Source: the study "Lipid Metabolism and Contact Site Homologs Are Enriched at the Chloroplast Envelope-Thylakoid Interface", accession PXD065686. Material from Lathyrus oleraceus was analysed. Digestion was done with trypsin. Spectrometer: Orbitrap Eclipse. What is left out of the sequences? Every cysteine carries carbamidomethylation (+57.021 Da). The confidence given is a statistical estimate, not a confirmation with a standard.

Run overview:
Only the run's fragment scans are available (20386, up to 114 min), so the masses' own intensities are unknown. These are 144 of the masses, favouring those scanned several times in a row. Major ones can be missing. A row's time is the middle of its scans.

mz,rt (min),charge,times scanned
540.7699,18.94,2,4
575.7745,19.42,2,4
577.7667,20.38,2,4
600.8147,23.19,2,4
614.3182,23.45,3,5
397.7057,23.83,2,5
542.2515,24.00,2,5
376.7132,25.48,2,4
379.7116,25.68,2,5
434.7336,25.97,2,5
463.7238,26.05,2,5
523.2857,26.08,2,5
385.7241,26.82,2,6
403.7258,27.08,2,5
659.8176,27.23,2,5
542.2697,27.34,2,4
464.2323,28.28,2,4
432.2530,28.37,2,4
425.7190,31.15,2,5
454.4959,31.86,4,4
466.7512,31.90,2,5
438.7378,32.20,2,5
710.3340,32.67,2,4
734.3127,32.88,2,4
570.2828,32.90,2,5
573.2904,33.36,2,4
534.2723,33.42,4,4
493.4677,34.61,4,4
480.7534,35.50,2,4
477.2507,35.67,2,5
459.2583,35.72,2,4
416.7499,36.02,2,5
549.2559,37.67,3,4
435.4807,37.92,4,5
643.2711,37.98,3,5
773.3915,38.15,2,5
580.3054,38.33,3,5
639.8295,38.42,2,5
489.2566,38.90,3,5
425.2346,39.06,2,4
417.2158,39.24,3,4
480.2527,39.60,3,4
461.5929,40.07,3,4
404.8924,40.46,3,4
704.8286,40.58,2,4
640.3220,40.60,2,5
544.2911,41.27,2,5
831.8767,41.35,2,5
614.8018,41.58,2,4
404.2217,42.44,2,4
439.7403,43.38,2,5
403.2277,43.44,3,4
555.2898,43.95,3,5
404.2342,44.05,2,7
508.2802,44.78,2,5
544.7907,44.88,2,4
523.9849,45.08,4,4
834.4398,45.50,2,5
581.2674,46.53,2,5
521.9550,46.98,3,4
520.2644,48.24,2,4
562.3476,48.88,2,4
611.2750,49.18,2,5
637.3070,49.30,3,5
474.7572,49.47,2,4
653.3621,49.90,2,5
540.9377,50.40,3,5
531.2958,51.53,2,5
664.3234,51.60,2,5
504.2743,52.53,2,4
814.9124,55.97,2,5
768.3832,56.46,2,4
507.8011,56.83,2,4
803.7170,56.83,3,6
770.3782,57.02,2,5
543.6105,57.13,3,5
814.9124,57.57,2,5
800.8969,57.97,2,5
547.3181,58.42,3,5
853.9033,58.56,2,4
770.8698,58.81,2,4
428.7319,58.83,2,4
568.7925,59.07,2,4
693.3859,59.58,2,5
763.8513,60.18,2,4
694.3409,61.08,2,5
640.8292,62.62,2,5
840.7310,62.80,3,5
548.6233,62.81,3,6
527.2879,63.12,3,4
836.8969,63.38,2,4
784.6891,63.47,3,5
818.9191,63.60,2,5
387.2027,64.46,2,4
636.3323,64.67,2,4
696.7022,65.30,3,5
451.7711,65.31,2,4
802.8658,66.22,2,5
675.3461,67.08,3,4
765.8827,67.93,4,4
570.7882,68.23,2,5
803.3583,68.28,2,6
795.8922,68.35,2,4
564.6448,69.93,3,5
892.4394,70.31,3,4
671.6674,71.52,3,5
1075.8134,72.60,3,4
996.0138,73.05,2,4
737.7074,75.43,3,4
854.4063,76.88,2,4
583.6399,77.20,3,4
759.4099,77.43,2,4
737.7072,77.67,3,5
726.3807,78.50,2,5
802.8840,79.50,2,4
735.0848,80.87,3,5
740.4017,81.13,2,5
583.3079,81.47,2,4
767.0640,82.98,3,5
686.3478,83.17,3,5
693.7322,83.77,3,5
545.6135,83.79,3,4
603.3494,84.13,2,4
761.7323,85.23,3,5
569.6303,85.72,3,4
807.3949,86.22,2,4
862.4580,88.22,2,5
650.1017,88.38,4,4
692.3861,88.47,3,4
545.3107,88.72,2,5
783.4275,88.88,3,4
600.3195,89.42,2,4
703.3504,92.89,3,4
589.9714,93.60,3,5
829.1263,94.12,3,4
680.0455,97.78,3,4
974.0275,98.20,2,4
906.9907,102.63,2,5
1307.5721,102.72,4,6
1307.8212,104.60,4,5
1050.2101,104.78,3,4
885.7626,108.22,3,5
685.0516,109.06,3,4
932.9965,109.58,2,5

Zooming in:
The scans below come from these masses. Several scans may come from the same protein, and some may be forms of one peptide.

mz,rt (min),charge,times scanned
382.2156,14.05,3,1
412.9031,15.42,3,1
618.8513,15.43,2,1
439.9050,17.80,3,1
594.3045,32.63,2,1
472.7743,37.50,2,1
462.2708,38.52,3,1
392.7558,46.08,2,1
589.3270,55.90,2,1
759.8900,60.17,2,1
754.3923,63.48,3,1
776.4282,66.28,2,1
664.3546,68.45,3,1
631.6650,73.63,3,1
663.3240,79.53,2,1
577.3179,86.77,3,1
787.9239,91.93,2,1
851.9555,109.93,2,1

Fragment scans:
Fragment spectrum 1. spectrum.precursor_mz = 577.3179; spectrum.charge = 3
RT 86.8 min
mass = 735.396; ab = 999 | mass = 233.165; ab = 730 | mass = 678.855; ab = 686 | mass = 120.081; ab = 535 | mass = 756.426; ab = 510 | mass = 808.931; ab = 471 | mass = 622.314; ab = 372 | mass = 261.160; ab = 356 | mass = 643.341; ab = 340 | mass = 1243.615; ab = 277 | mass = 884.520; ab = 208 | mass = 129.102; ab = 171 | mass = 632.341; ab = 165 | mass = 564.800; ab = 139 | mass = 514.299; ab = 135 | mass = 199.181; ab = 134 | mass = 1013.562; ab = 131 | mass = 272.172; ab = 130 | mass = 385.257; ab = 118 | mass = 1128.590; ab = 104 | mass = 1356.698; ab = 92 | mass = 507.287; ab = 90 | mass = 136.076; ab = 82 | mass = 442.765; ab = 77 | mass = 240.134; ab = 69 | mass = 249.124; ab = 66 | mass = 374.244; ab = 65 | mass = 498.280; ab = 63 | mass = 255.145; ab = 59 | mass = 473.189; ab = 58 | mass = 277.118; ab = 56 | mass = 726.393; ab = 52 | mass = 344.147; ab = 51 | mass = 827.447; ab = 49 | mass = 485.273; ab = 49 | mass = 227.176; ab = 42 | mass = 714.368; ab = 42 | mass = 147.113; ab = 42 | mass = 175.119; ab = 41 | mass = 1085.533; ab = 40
Fragment annotation: 175.12 -> y1 +R | 272.17 -> y2 +P | 385.26 -> y3 +L | 514.30 -> y4 +E | 643.34 -> y5 +E | 756.43 -> y6 +L | 884.52 -> y7 +K | 442.77 -> y7^2+ | 1013.56 -> y8 +E | 507.29 -> y8^2+ | 1128.59 -> y9 +D | 564.80 -> y9^2+ | 1243.62 -> y10 +D | 622.31 -> y10^2+ | 1356.70 -> y11 +L | 678.86 -> y11^2+ | 735.40 -> y12^2+ +L | 808.93 -> y13^2+ +F | 261.16 -> b2 +IF | 374.24 -> b3 +L | 255.15 -> y2-NH3 | 498.28 -> y8-H2O^2+ | 726.39 -> y12-H2O^2+ | 233.17 -> a2 | 199.18 -> internal-LL-CO | 227.18 -> internal-LL | 344.15 -> internal-LDD | 473.19 -> internal-LDDE | 120.08 -> immonium F
Peptide candidates:
#1 IFLLDDEKLEELPR - 99%
Protein: ABC transporter B family member 29, chloroplastic (KIW84_062233, A0A9D4W4J0)

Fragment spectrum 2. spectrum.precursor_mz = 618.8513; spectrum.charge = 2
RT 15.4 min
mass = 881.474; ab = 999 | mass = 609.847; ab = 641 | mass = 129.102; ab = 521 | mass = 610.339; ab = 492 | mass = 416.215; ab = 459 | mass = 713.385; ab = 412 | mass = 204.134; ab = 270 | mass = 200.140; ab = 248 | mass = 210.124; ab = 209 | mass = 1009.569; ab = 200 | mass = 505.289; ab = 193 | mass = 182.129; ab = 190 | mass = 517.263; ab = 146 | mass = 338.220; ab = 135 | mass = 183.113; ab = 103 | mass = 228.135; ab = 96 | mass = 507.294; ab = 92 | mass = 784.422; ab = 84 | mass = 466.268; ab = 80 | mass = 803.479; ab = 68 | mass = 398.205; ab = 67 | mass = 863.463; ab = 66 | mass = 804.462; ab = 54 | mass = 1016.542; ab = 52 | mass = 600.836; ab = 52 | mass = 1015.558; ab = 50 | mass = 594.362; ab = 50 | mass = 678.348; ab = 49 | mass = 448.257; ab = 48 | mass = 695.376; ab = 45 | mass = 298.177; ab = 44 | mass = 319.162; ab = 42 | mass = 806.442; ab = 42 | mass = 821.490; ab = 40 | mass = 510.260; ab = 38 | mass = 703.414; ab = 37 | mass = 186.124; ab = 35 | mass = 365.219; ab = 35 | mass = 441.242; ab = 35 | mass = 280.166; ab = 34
Fragment annotation: 204.13 -> y2 +GK | 319.16 -> y3 +D | 416.22 -> y4 +P | 517.26 -> y5 +T | 713.39 -> y7 +PV | 784.42 -> y8 +A | 881.47 -> y9 +P | 441.24 -> y9^2+ | 1009.57 -> y10 +K | 505.29 -> y10^2+ | 228.14 -> b2 +QV | 821.49 -> b8 | 129.10 -> y1-H2O | 186.12 -> y2-H2O | 398.21 -> y4-H2O | 695.38 -> y7-H2O | 863.46 -> y9-H2O | 210.12 -> b2-H2O | 338.22 -> b3-H2O | 507.29 -> b5-NH3 | 703.41 -> b7-NH3 | 803.48 -> b8-H2O | 804.46 -> b8-NH3 | 1015.56 -> b10-H2O | 1016.54 -> b10-NH3 | 200.14 -> a2 | 609.85 -> prec-H2O^2+ | 610.34 -> prec-NH3^2+ | 280.17 -> internal-PVT-H2O | 298.18 -> internal-PVT | 365.22 -> internal-PAPV | 466.27 -> internal-PAPVT | 510.26 -> internal-PVTPD
Peptide candidates:
#1 QVKPAPVTPDGK - 99%
Protein: Uncharacterized protein (KIW84_030090, A0A9D5AYX4)

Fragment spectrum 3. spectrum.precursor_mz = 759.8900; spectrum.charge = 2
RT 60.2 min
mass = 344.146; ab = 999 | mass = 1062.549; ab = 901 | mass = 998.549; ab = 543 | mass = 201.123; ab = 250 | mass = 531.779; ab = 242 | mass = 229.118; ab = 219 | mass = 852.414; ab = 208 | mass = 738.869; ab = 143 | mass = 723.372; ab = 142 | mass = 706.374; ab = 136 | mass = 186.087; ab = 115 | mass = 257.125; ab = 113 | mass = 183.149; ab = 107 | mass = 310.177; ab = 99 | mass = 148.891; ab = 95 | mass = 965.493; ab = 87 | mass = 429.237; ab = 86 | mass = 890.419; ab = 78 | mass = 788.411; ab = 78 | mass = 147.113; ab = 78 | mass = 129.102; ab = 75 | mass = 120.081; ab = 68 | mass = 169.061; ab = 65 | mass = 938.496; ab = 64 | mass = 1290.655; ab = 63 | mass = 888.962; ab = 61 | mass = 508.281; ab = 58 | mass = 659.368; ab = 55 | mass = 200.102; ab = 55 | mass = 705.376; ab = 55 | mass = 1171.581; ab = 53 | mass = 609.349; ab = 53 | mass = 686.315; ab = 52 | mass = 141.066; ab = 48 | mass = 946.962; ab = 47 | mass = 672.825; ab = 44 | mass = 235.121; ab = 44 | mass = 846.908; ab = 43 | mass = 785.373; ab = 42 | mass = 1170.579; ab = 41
Fragment annotation: 147.11 -> y1 +K | 508.28 -> y4 +M(ox)LT | 723.37 -> y6 +SQ | 852.41 -> y7 +E | 965.49 -> y8 +I | 1062.55 -> y9 +P | 531.78 -> y9^2+ | 1290.66 -> y11 +DL | 229.12 -> b2 +VE | 344.15 -> b3 +D | 129.10 -> y1-H2O | 659.37 -> y6-CH4SO | 788.41 -> y7-CH4SO | 998.55 -> y9-CH4SO | 201.12 -> a2
Peptide candidates:
#1 VEDLPIESQM(ox)LTK - 99%
Protein: Protein translocase subunit SecA, chloroplastic (SecA, Q41062)

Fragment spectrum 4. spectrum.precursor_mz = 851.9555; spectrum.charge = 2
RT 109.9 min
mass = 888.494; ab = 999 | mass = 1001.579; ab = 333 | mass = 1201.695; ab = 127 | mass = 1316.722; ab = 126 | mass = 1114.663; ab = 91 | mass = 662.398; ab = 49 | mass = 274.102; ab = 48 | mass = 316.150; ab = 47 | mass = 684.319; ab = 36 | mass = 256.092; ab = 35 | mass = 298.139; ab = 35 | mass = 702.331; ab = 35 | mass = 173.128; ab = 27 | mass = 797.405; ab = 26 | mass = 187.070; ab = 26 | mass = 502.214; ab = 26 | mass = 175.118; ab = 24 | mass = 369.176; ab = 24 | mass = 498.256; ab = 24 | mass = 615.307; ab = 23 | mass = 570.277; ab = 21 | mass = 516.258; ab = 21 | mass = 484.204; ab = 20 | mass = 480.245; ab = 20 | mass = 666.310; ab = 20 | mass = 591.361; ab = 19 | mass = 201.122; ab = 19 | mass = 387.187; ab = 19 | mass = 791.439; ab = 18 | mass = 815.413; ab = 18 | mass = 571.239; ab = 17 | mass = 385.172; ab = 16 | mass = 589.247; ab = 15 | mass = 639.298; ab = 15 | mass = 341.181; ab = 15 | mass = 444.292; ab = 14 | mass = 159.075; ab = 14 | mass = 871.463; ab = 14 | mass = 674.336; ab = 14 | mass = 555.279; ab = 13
Fragment annotation: 175.12 -> y1 +R | 444.29 -> y4 +AVV | 591.36 -> y5 +F | 662.40 -> y6 +A | 791.44 -> y7 +E | 888.49 -> y8 +P | 1001.58 -> y9 +L | 1114.66 -> y10 +L | 1201.70 -> y11 +S | 1316.72 -> y12 +D | 187.07 -> b2 +GE | 274.10 -> b3 +S | 387.19 -> b4 +L | 502.21 -> b5 +D | 589.25 -> b6 +S | 702.33 -> b7 +L | 815.41 -> b8 +L | 871.46 -> y8-NH3 | 256.09 -> b3-H2O | 369.18 -> b4-H2O | 484.20 -> b5-H2O | 571.24 -> b6-H2O | 684.32 -> b7-H2O | 797.41 -> b8-H2O | 159.08 -> a2 | 674.34 -> a7 | 173.13 -> internal-SL-CO | 201.12 -> internal-SL | 298.14 -> internal-PEA | 316.15 -> internal-SLD
Peptide candidates:
#1 GESLDSLLPEAFAVVR - 99%
Protein: Protein translocase subunit SecA, chloroplastic (SecA, Q41062)

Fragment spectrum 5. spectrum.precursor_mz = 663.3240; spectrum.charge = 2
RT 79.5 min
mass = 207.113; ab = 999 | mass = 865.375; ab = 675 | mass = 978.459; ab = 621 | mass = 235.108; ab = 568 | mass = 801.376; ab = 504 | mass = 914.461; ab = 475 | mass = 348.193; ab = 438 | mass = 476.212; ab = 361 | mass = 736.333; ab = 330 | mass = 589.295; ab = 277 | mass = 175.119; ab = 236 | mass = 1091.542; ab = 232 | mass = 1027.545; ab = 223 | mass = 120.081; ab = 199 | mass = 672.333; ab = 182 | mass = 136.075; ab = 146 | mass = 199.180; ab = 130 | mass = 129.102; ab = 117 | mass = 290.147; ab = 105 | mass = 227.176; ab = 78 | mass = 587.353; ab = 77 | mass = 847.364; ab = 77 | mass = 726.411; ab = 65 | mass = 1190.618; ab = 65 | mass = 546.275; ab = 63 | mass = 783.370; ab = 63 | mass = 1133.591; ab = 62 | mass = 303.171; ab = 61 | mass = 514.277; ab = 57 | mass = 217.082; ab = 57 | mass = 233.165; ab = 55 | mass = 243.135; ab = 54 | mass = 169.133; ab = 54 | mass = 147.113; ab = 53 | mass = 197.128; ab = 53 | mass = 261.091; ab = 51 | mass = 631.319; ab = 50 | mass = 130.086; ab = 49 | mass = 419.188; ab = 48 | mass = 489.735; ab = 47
Fragment annotation: 175.12 -> y1 +R | 290.15 -> y2 +D | 419.19 -> y3 +E | 476.21 -> y4 +G | 589.30 -> y5 +L | 736.33 -> y6 +M(ox) | 865.38 -> y7 +E | 978.46 -> y8 +L | 489.74 -> y8^2+ | 1091.54 -> y9 +L | 546.28 -> y9^2+ | 235.11 -> b2 +SF | 348.19 -> b3 +L | 672.33 -> y6-CH4SO | 801.38 -> y7-CH4SO | 847.36 -> y7-H2O | 914.46 -> y8-CH4SO | 1027.55 -> y9-CH4SO | 514.28 -> y9-CH4SO^2+ | 207.11 -> a2 | 199.18 -> internal-LL-CO | 227.18 -> internal-LL | 243.14 -> internal-LE | 120.08 -> immonium F
Peptide candidates:
#1 SFLLEM(ox)LGEDR - 99%
Protein: peptidylprolyl isomerase (KIW84_075608, A0A9D5A039)

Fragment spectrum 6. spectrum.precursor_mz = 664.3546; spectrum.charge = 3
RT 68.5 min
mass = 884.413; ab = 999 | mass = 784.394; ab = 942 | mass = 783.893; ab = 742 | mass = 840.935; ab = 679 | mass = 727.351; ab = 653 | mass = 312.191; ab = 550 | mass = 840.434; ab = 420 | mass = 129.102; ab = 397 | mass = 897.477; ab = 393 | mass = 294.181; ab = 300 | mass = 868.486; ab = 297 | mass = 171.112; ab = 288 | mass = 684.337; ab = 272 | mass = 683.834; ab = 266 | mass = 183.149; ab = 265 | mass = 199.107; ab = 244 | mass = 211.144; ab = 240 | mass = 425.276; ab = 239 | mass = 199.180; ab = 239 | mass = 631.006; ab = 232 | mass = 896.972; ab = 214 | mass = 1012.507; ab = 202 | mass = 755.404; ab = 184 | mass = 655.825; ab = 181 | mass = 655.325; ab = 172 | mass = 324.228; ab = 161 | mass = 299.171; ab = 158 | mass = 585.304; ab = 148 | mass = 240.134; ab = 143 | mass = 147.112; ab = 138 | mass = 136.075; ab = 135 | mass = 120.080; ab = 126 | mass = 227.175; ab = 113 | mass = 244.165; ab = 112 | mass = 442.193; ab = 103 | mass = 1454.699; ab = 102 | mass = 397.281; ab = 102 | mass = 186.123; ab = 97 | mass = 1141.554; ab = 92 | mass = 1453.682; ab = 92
Fragment annotation: 147.11 -> y1 +K | 294.18 -> y2 +F | 585.30 -> y4 +QY | 884.41 -> y7 +PSD | 1012.51 -> y8 +K | 1141.55 -> y9 +E | 655.33 -> y11^2+ +PA | 683.83 -> y12^2+ +G | 1453.68 -> y13 +S | 727.35 -> y13^2+ | 783.89 -> y14^2+ +I | 840.43 -> y15^2+ +I | 896.97 -> y16^2+ +L | 199.11 -> b2 +TP | 312.19 -> b3 +L | 425.28 -> b4 +I | 129.10 -> y1-H2O | 171.11 -> a2 | 397.28 -> a4 | 183.15 -> internal-PL-CO | 199.18 -> internal-LI-CO | 211.14 -> internal-PL | 227.18 -> internal-LI | 324.23 -> internal-PLI | 120.08 -> immonium F | 136.08 -> immonium Y | 655.83 -> y11^2+ isotope | 684.34 -> y12^2+ isotope | 784.39 -> y14^2+ isotope | 840.94 -> y15^2+ isotope | 897.48 -> y16^2+ isotope
Peptide candidates:
#1 TPLIISGPAEKPSDQYFK - 99%
Protein: a variant or close relative of Protein translocase subunit SecA, chloroplastic (SecA, Q41062)

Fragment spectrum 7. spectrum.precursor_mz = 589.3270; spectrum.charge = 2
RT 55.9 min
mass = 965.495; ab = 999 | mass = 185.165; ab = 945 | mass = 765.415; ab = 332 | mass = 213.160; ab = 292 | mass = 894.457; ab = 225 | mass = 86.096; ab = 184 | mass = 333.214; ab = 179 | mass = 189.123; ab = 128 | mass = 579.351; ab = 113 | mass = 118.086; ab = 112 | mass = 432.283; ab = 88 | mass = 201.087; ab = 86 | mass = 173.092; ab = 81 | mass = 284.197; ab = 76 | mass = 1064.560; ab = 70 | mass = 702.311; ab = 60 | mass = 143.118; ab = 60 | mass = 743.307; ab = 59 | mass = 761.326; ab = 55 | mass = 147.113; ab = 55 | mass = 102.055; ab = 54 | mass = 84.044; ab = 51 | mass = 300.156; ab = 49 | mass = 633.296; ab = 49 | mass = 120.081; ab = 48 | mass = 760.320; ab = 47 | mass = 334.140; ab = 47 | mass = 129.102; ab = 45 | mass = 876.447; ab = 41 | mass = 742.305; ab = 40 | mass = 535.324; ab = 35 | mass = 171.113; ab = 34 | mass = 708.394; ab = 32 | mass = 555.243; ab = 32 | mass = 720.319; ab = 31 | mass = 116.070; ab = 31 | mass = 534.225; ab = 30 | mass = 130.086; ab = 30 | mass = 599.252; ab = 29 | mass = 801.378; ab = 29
Fragment annotation: 147.11 -> y1 +K | 333.21 -> y3 +SV | 432.28 -> y4 +V | 579.35 -> y5 +F | 708.39 -> y6 +E | 765.42 -> y7 +G | 894.46 -> y8 +E | 965.50 -> y9 +A | 1064.56 -> y10 +V | 213.16 -> b2 +LV | 284.20 -> b3 +A | 129.10 -> y1-H2O | 130.09 -> y1-NH3 | 876.45 -> y8-H2O | 185.17 -> a2 | 143.12 -> internal-VA-CO | 171.11 -> internal-VA | 173.09 -> internal-AE-CO | 201.09 -> internal-AE | 300.16 -> internal-VAE | 334.14 -> internal-GEF | 84.04 -> immonium E-H2O | 86.10 -> immonium L/I | 102.06 -> immonium E | 120.08 -> immonium F
Peptide candidates:
#1 LVAEGEFVSVK - 99%
Protein: Protein translocase subunit SecA, chloroplastic (SecA, Q41062)

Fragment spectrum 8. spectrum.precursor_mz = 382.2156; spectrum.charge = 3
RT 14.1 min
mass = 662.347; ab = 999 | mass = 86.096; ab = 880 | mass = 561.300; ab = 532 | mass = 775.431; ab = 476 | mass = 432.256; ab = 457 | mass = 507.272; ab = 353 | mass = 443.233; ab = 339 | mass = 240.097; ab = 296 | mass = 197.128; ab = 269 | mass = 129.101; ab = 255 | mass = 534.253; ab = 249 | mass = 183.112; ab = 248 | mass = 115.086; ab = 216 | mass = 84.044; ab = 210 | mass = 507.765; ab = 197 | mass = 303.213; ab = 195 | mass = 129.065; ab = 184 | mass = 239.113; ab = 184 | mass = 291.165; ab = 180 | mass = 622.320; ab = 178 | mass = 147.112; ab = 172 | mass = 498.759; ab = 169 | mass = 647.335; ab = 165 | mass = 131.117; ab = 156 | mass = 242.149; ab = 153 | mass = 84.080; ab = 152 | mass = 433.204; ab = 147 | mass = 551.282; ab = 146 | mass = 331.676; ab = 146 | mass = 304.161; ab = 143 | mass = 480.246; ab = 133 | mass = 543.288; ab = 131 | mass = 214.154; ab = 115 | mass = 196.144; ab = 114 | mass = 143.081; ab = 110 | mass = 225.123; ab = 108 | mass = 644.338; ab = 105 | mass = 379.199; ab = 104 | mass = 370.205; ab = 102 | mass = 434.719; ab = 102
Fragment annotation: 147.11 -> y1 +K | 303.21 -> y2 +R | 432.26 -> y3 +E | 561.30 -> y4 +E | 662.35 -> y5 +T | 331.68 -> y5^2+ | 775.43 -> y6 +L | 242.15 -> b2 +IQ | 370.21 -> b3 +Q | 129.10 -> y1-H2O | 543.29 -> y4-H2O | 644.34 -> y5-H2O | 507.27 -> y8-H2O^2+ | 507.77 -> y8-NH3^2+ | 225.12 -> b2-NH3 | 214.15 -> a2 | 84.04 -> immonium E-H2O | 84.08 -> immonium K-NH3 | 86.10 -> immonium L/I
Peptide candidates:
#1 IQQLTEERK - 99%
Protein: Uncharacterized protein (KIW84_030090, A0A9D5AYX4)

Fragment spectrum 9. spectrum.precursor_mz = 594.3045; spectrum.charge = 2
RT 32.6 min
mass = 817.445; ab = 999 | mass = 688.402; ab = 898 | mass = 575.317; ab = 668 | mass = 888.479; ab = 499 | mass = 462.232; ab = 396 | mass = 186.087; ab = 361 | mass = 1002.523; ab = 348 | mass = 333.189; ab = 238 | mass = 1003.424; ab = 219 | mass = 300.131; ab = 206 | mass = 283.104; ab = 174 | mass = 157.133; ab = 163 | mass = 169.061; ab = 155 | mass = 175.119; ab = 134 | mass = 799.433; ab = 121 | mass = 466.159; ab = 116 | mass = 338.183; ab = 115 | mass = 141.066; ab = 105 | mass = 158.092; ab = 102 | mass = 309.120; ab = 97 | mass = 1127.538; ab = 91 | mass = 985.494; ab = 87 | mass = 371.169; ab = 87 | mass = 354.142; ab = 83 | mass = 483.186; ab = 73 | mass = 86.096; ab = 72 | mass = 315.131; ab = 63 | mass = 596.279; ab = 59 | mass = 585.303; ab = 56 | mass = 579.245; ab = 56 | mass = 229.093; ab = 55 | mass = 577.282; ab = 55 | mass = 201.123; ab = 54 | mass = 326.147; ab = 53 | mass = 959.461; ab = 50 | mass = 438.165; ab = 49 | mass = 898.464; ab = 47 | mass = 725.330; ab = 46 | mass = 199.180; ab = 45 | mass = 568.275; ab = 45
Fragment annotation: 175.12 -> y1 +R | 333.19 -> y3 +SA | 462.23 -> y4 +E | 575.32 -> y5 +L | 688.40 -> y6 +L | 817.45 -> y7 +E | 888.48 -> y8 +A | 1002.52 -> y9 +N | 186.09 -> b2 +AN | 300.13 -> b3 +N | 371.17 -> b4 +A | 799.43 -> y7-H2O | 985.49 -> y9-NH3 | 169.06 -> b2-NH3 | 283.10 -> b3-NH3 | 354.14 -> b4-NH3 | 483.19 -> b5-NH3 | 158.09 -> a2 | 585.30 -> prec-H2O^2+ | 229.09 -> internal-NN | 315.13 -> internal-NAE | 86.10 -> immonium L/I
Peptide candidates:
#1 ANNAELLESAR - 99%
Protein: ABC transporter B family member 29, chloroplastic (KIW84_062233, A0A9D4W4J0)

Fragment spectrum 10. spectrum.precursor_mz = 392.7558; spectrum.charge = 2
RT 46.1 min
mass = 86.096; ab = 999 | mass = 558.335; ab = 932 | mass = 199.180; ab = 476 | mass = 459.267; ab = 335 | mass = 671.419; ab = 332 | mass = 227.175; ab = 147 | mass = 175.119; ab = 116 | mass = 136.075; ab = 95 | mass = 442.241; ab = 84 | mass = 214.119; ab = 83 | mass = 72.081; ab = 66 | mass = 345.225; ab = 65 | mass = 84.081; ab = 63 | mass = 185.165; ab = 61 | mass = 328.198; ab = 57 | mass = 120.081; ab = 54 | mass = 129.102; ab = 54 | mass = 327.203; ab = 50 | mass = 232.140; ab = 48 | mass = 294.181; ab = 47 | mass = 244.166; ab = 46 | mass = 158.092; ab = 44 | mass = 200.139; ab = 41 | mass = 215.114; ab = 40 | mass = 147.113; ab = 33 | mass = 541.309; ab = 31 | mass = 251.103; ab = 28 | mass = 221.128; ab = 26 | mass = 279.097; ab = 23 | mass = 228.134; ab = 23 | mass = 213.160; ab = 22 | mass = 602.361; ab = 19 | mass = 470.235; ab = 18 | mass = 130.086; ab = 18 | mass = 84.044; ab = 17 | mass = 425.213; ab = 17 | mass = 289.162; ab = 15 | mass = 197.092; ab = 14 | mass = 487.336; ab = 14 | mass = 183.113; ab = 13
Fragment annotation: 175.12 -> y1 +R | 232.14 -> y2 +G | 345.23 -> y3 +L | 459.27 -> y4 +N | 558.34 -> y5 +V | 671.42 -> y6 +L | 227.18 -> b2 +IL | 158.09 -> y1-NH3 | 215.11 -> y2-NH3 | 328.20 -> y3-NH3 | 442.24 -> y4-NH3 | 541.31 -> y5-NH3 | 199.18 -> a2 | 185.17 -> internal-LV-CO | 200.14 -> internal-NL-CO | 213.16 -> internal-LV | 214.12 -> internal-VN | 228.13 -> internal-NL | 327.20 -> internal-LVN | 72.08 -> immonium V | 86.10 -> immonium L/I
Peptide candidates:
#1 ILVNLGR - 99%
Protein: peptidylprolyl isomerase (KIW84_075608, A0A9D5A039)

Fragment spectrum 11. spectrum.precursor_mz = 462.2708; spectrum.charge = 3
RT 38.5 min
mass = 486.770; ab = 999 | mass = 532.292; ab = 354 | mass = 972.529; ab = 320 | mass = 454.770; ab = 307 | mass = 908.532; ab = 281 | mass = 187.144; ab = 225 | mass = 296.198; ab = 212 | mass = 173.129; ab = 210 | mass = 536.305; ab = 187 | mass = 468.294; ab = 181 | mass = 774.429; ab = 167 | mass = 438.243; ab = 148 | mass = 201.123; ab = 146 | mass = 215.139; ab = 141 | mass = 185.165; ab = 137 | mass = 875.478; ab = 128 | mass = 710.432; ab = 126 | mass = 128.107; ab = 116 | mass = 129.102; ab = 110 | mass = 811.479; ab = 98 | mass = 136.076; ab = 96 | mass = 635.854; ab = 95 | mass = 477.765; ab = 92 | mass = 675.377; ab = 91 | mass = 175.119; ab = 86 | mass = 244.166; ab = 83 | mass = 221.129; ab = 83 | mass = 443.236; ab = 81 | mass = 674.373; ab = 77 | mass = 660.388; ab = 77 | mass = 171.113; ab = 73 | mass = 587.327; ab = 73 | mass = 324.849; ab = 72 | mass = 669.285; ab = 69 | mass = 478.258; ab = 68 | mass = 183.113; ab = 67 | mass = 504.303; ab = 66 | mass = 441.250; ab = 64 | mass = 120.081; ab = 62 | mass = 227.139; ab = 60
Fragment annotation: 175.12 -> y1 +R | 532.29 -> y4 +PM(ox)I | 660.39 -> y5 +K | 774.43 -> y6 +N | 875.48 -> y7 +T | 438.24 -> y7^2+ | 972.53 -> y8 +P | 486.77 -> y8^2+ | 536.31 -> y9^2+ +V | 201.12 -> b2 +VT | 468.29 -> y4-CH4SO | 710.43 -> y6-CH4SO | 811.48 -> y7-CH4SO | 908.53 -> y8-CH4SO | 454.77 -> y8-CH4SO^2+ | 477.77 -> y8-H2O^2+ | 478.26 -> y8-NH3^2+ | 504.30 -> y9-CH4SO^2+ | 183.11 -> b2-H2O | 296.20 -> b3-H2O | 173.13 -> a2 | 187.14 -> internal-TI-CO | 215.14 -> internal-TI | 441.25 -> internal-PTNK
Peptide candidates:
#1 VTIVPTNKPM(ox)IR - 99%
Protein: Protein translocase subunit SecA, chloroplastic (SecA, Q41062)

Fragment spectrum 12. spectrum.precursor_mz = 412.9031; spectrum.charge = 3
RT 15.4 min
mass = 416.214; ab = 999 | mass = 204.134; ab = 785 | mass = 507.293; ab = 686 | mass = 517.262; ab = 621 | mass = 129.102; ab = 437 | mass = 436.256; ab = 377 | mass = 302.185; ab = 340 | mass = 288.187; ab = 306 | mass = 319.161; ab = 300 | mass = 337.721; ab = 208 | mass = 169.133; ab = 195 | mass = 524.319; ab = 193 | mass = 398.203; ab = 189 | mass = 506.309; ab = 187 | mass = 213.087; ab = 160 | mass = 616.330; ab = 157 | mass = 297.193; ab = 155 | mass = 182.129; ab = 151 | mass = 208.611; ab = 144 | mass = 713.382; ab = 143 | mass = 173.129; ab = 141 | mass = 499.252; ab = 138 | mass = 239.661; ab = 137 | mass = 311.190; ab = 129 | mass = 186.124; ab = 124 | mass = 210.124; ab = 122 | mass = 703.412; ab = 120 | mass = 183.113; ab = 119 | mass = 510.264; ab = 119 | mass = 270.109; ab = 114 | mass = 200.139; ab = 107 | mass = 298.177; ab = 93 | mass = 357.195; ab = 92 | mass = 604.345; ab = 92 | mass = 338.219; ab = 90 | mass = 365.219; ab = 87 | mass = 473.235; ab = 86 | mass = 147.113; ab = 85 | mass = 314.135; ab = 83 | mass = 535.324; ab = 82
The same neutral mass as scan 2, in a different charge state and at about the same time. The peaks in common include scan 2's y2, y3, y4, y5 and y7.
Fragment annotation: 147.11 -> y1 +K | 204.13 -> y2 +G | 319.16 -> y3 +D | 416.21 -> y4 +P | 208.61 -> y4^2+ | 517.26 -> y5 +T | 616.33 -> y6 +V | 713.38 -> y7 +P | 357.20 -> y7^2+ | 524.32 -> b5 | 311.19 -> b6^2+ +P | 129.10 -> y1-H2O | 186.12 -> y2-H2O | 398.20 -> y4-H2O | 499.25 -> y5-H2O | 210.12 -> b2-H2O | 338.22 -> b3-H2O | 436.26 -> b4-NH3 | 506.31 -> b5-H2O | 507.29 -> b5-NH3 | 604.35 -> b6-NH3 | 302.19 -> b6-H2O^2+ | 703.41 -> b7-NH3 | 200.14 -> a2 | 213.09 -> internal-PD | 270.11 -> internal-PDG | 297.19 -> internal-KPA | 298.18 -> internal-PVT | 314.14 -> internal-TPD | 365.22 -> internal-PAPV
Peptide candidates:
#1 QVKPAPVTPDGK - 99%
Protein: Uncharacterized protein (KIW84_030090, A0A9D5AYX4)

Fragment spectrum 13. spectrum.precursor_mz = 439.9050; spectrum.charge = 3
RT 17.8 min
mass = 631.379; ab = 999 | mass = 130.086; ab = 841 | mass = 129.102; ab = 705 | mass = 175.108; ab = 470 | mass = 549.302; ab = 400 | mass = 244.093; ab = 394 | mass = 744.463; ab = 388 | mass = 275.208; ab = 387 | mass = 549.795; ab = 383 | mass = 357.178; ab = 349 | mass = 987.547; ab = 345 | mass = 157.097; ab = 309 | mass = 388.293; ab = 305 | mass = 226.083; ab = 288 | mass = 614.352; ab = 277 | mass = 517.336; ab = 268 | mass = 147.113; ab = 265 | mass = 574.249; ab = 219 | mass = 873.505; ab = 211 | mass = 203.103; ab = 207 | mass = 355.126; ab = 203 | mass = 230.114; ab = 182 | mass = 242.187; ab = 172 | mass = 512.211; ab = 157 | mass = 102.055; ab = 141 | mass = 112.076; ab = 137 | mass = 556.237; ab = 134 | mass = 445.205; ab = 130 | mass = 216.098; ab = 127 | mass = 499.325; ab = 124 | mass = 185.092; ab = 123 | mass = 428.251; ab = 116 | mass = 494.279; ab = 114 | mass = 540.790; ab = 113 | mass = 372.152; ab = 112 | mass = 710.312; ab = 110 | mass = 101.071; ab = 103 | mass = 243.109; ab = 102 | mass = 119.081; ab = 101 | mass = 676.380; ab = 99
Fragment annotation: 147.11 -> y1 +K | 275.21 -> y2 +K | 388.29 -> y3 +L | 517.34 -> y4 +E | 631.38 -> y5 +N | 744.46 -> y6 +I | 873.51 -> y7 +E | 987.55 -> y8 +N | 494.28 -> y8^2+ | 203.10 -> b2 +TT | 445.21 -> b4 +QN | 574.25 -> b5 +E | 129.10 -> y1-H2O | 130.09 -> y1-NH3 | 499.33 -> y4-H2O | 614.35 -> y5-NH3 | 428.25 -> y7-H2O^2+ | 549.30 -> y9-H2O^2+ | 549.80 -> y9-NH3^2+ | 185.09 -> b2-H2O | 556.24 -> b5-H2O | 175.11 -> a2 | 216.10 -> internal-NE-CO | 226.08 -> internal-NE-H2O | 230.11 -> internal-TQ | 242.19 -> internal-LK | 243.11 -> internal-QN | 244.09 -> internal-NE | 357.18 -> internal-NEI | 372.15 -> internal-QNE | 101.07 -> immonium Q | 102.06 -> immonium E
Peptide candidates:
#1 TTQNEINELKK - 99%
Protein: Uncharacterized protein (KIW84_030090, A0A9D5AYX4)

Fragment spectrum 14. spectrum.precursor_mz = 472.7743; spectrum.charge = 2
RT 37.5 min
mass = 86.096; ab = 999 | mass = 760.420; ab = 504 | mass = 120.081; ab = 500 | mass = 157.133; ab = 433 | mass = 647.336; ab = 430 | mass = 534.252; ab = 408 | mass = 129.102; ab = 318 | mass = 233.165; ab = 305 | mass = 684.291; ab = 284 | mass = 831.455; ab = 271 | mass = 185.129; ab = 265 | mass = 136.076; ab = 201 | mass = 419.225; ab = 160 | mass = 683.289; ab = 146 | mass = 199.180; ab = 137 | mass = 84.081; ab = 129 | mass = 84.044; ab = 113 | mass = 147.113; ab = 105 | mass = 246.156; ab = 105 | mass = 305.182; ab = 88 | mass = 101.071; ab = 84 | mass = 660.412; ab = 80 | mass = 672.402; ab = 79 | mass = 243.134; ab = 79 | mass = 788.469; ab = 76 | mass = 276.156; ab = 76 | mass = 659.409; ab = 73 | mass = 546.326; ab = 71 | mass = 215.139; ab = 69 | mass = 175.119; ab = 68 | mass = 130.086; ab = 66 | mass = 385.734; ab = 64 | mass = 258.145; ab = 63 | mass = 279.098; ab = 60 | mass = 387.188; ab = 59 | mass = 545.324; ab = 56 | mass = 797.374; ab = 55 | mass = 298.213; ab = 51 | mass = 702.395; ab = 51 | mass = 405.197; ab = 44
Fragment annotation: 147.11 -> y1 +K | 305.18 -> y3 +SA | 419.23 -> y4 +N | 534.25 -> y5 +D | 647.34 -> y6 +I | 760.42 -> y7 +L | 831.46 -> y8 +A | 185.13 -> b2 +LA | 298.21 -> b3 +L | 129.10 -> y1-H2O | 130.09 -> y1-NH3 | 157.13 -> a2 | 84.08 -> immonium K-NH3 | 86.10 -> immonium L/I
Peptide candidates:
#1 LALIDNSAK - 99%
Protein: ABC transporter B family member 29, chloroplastic (KIW84_062233, A0A9D4W4J0)

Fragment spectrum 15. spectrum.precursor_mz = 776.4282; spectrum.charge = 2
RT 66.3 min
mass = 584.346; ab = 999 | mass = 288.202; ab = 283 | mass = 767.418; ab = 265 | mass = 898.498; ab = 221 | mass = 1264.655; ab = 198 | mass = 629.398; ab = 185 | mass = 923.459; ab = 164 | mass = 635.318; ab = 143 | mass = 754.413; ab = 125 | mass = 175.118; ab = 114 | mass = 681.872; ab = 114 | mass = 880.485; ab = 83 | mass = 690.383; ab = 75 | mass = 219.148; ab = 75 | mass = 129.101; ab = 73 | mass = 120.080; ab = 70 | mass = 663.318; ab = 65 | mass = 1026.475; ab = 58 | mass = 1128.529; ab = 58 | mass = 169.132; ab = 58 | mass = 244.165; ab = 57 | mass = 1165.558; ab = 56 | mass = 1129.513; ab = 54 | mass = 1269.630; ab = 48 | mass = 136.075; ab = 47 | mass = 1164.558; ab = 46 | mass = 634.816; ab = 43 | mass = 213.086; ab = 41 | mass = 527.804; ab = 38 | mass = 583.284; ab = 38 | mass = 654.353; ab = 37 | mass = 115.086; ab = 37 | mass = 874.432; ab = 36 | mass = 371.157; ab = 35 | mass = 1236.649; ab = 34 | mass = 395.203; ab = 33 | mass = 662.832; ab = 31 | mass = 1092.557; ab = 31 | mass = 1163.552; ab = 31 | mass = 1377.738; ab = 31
Fragment annotation: 175.12 -> y1 +R | 288.20 -> y2 +I | 629.40 -> y5 +IVE | 898.50 -> y8 +PGD | 527.80 -> y9^2+ +R | 584.35 -> y10^2+ +I | 690.38 -> y12^2+ +PD | 654.35 -> b6 | 923.46 -> b9 +PGD | 1264.66 -> b12 +IVE | 1377.74 -> b13 +I | 880.49 -> y8-H2O | 681.87 -> y12-NH3^2+ | 767.42 -> prec-H2O^2+ | 213.09 -> internal-PD
Peptide candidates:
#1 ATPDIRPGDIVEIR - 99%
Protein: 60S ribosomal protein L19 (KIW84_025144, A0A9D4YIQ2)

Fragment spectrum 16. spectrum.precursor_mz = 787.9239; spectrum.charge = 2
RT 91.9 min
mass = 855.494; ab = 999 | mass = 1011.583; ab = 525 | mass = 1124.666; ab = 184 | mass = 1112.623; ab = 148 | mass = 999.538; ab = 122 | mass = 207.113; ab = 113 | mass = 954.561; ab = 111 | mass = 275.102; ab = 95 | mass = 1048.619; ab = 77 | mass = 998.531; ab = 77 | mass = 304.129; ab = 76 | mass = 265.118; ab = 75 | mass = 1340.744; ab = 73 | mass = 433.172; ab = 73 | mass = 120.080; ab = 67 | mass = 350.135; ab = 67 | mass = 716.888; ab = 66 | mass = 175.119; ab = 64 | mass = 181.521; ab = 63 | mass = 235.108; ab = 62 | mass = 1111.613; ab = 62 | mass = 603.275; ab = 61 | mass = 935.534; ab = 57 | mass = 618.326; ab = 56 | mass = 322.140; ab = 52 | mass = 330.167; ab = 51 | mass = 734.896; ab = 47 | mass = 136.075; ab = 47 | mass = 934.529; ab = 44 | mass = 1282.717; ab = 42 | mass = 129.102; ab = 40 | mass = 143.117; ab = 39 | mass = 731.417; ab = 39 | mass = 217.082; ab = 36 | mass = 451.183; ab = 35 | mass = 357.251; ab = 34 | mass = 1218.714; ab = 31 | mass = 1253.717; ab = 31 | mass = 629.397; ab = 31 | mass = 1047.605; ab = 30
Fragment annotation: 175.12 -> y1 +R | 629.40 -> y5 | 855.49 -> y7 +PE | 954.56 -> y8 +V | 1011.58 -> y9 +G | 1124.67 -> y10 +L | 1253.72 -> y11 +E | 1340.74 -> y12 +S | 235.11 -> b2 +SF | 322.14 -> b3 +S | 451.18 -> b4 +E | 304.13 -> b3-H2O | 433.17 -> b4-H2O | 603.28 -> b6-H2O | 207.11 -> a2 | 217.08 -> internal-SE | 330.17 -> internal-SEL | 120.08 -> immonium F
Peptide candidates:
#1 SFSELGVPEVLIER - 99%
Protein: RNA helicase (KIW84_010368, A0A9D4YJW1)

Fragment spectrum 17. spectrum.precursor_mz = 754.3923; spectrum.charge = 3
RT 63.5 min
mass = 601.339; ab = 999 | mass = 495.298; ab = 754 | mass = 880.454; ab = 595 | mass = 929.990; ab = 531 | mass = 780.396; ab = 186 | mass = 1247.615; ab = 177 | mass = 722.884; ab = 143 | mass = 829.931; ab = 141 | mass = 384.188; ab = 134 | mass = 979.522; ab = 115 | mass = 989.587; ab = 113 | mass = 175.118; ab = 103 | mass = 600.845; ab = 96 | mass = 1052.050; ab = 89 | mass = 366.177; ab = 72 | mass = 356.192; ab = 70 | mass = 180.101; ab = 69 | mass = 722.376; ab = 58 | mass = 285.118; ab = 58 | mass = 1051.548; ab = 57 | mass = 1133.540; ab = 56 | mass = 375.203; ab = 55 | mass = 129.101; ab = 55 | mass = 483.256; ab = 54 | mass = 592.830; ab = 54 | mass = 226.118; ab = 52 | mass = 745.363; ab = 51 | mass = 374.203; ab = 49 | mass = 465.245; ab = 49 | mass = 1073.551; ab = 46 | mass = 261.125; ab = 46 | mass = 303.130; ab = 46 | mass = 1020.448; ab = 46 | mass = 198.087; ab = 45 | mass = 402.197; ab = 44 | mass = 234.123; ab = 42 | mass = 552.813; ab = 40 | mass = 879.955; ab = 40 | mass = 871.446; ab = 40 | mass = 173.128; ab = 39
Fragment annotation: no ion series assigned
Peptide candidates: no confident match

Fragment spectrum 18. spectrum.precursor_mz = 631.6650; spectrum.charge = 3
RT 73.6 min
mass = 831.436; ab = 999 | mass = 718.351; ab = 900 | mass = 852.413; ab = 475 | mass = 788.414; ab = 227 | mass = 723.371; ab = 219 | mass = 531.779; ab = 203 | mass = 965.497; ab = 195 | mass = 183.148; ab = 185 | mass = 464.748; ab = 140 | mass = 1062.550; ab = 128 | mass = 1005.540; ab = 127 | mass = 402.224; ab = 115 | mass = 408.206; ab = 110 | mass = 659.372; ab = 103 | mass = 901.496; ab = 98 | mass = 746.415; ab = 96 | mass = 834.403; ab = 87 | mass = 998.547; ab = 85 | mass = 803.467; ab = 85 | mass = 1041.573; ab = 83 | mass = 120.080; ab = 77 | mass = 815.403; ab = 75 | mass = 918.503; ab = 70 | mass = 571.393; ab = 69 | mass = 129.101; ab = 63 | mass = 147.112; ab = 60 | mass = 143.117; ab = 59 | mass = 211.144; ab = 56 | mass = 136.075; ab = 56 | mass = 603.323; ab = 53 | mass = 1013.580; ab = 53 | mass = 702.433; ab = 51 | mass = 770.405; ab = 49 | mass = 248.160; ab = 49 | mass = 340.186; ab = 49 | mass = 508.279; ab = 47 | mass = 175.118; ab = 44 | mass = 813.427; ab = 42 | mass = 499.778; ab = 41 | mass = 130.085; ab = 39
Against scan 3, the neutral mass is about 374.21 Da heavier. The peaks in common include scan 3's y1, y4, y6, y7, y8, y9 and y9^2+. Moved by the same mass: that scan's b2 to 603.32 (b5 here), b3 to 718.35 (b6 here).
Fragment annotation: 147.11 -> y1 +K | 248.16 -> y2 +T | 508.28 -> y4 +M(ox)L | 723.37 -> y6 +SQ | 852.41 -> y7 +E | 965.50 -> y8 +I | 1062.55 -> y9 +P | 531.78 -> y9^2+ | 603.32 -> b5 | 718.35 -> b6 +D | 831.44 -> b7 +L | 464.75 -> b8^2+ +P | 1041.57 -> b9 +I | 129.10 -> y1-H2O | 130.09 -> y1-NH3 | 659.37 -> y6-CH4SO | 788.41 -> y7-CH4SO | 834.40 -> y7-H2O | 901.50 -> y8-CH4SO | 998.55 -> y9-CH4SO | 499.78 -> y9-CH4SO^2+ | 813.43 -> b7-H2O | 1013.58 -> a9 | 183.15 -> internal-LP-CO | 211.14 -> internal-LP | 340.19 -> internal-PIE | 120.08 -> immonium F
Peptide candidates:
#1 AFRVEDLPIESQM(ox)LTK - 99%
Protein: Protein translocase subunit SecA, chloroplastic (SecA, Q41062)

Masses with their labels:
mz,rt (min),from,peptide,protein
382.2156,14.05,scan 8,IQQLTEERK,Uncharacterized protein (A0A9D5AYX4)
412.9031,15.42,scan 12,QVKPAPVTPDGK,Uncharacterized protein (A0A9D5AYX4)
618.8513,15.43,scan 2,QVKPAPVTPDGK,Uncharacterized protein (A0A9D5AYX4)
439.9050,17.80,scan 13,TTQNEINELKK,Uncharacterized protein (A0A9D5AYX4)
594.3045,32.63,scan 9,ANNAELLESAR,"ABC transporter B family member 29, chloroplastic (A0A9D4W4J0)"
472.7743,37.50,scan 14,LALIDNSAK,"ABC transporter B family member 29, chloroplastic (A0A9D4W4J0)"
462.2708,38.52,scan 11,VTIVPTNKPM(ox)IR,SecA
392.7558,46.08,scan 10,ILVNLGR,peptidylprolyl isomerase (A0A9D5A039)
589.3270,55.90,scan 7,LVAEGEFVSVK,SecA
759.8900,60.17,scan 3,VEDLPIESQM(ox)LTK,SecA
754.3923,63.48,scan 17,unlabelled,-
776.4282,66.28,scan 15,ATPDIRPGDIVEIR,60S ribosomal protein L19 (A0A9D4YIQ2)
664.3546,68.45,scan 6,TPLIISGPAEKPSDQYFK,a variant or close relative of SecA
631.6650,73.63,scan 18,AFRVEDLPIESQM(ox)LTK,SecA
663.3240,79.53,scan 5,SFLLEM(ox)LGEDR,peptidylprolyl isomerase (A0A9D5A039)
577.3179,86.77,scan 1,IFLLDDEKLEELPR,"ABC transporter B family member 29, chloroplastic (A0A9D4W4J0)"
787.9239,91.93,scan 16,SFSELGVPEVLIER,RNA helicase (A0A9D4YJW1)
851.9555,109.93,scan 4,GESLDSLLPEAFAVVR,SecA

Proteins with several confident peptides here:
- Scans 1, 9 and 14: 3 peptides of ABC transporter B family member 29, chloroplastic (KIW84_062233, A0A9D4W4J0). These scans cover residues 255-265, 269-277 and 586-599 of its 617 residues.
- Scans 2, 8, 12 and 13: 3 peptides of Uncharacterized protein (KIW84_030090, A0A9D5AYX4). These scans cover residues 151-173 and 187-195 of its 304 residues.
- Scans 3, 4, 6, 7, 11 and 18: 6 peptides of Protein translocase subunit SecA, chloroplastic (SecA, Q41062) or of its close relatives.
- Scans 5 and 10: 2 peptides of peptidylprolyl isomerase (KIW84_075608, A0A9D5A039). These scans cover residues 113-119 and 141-151 of its 211 residues.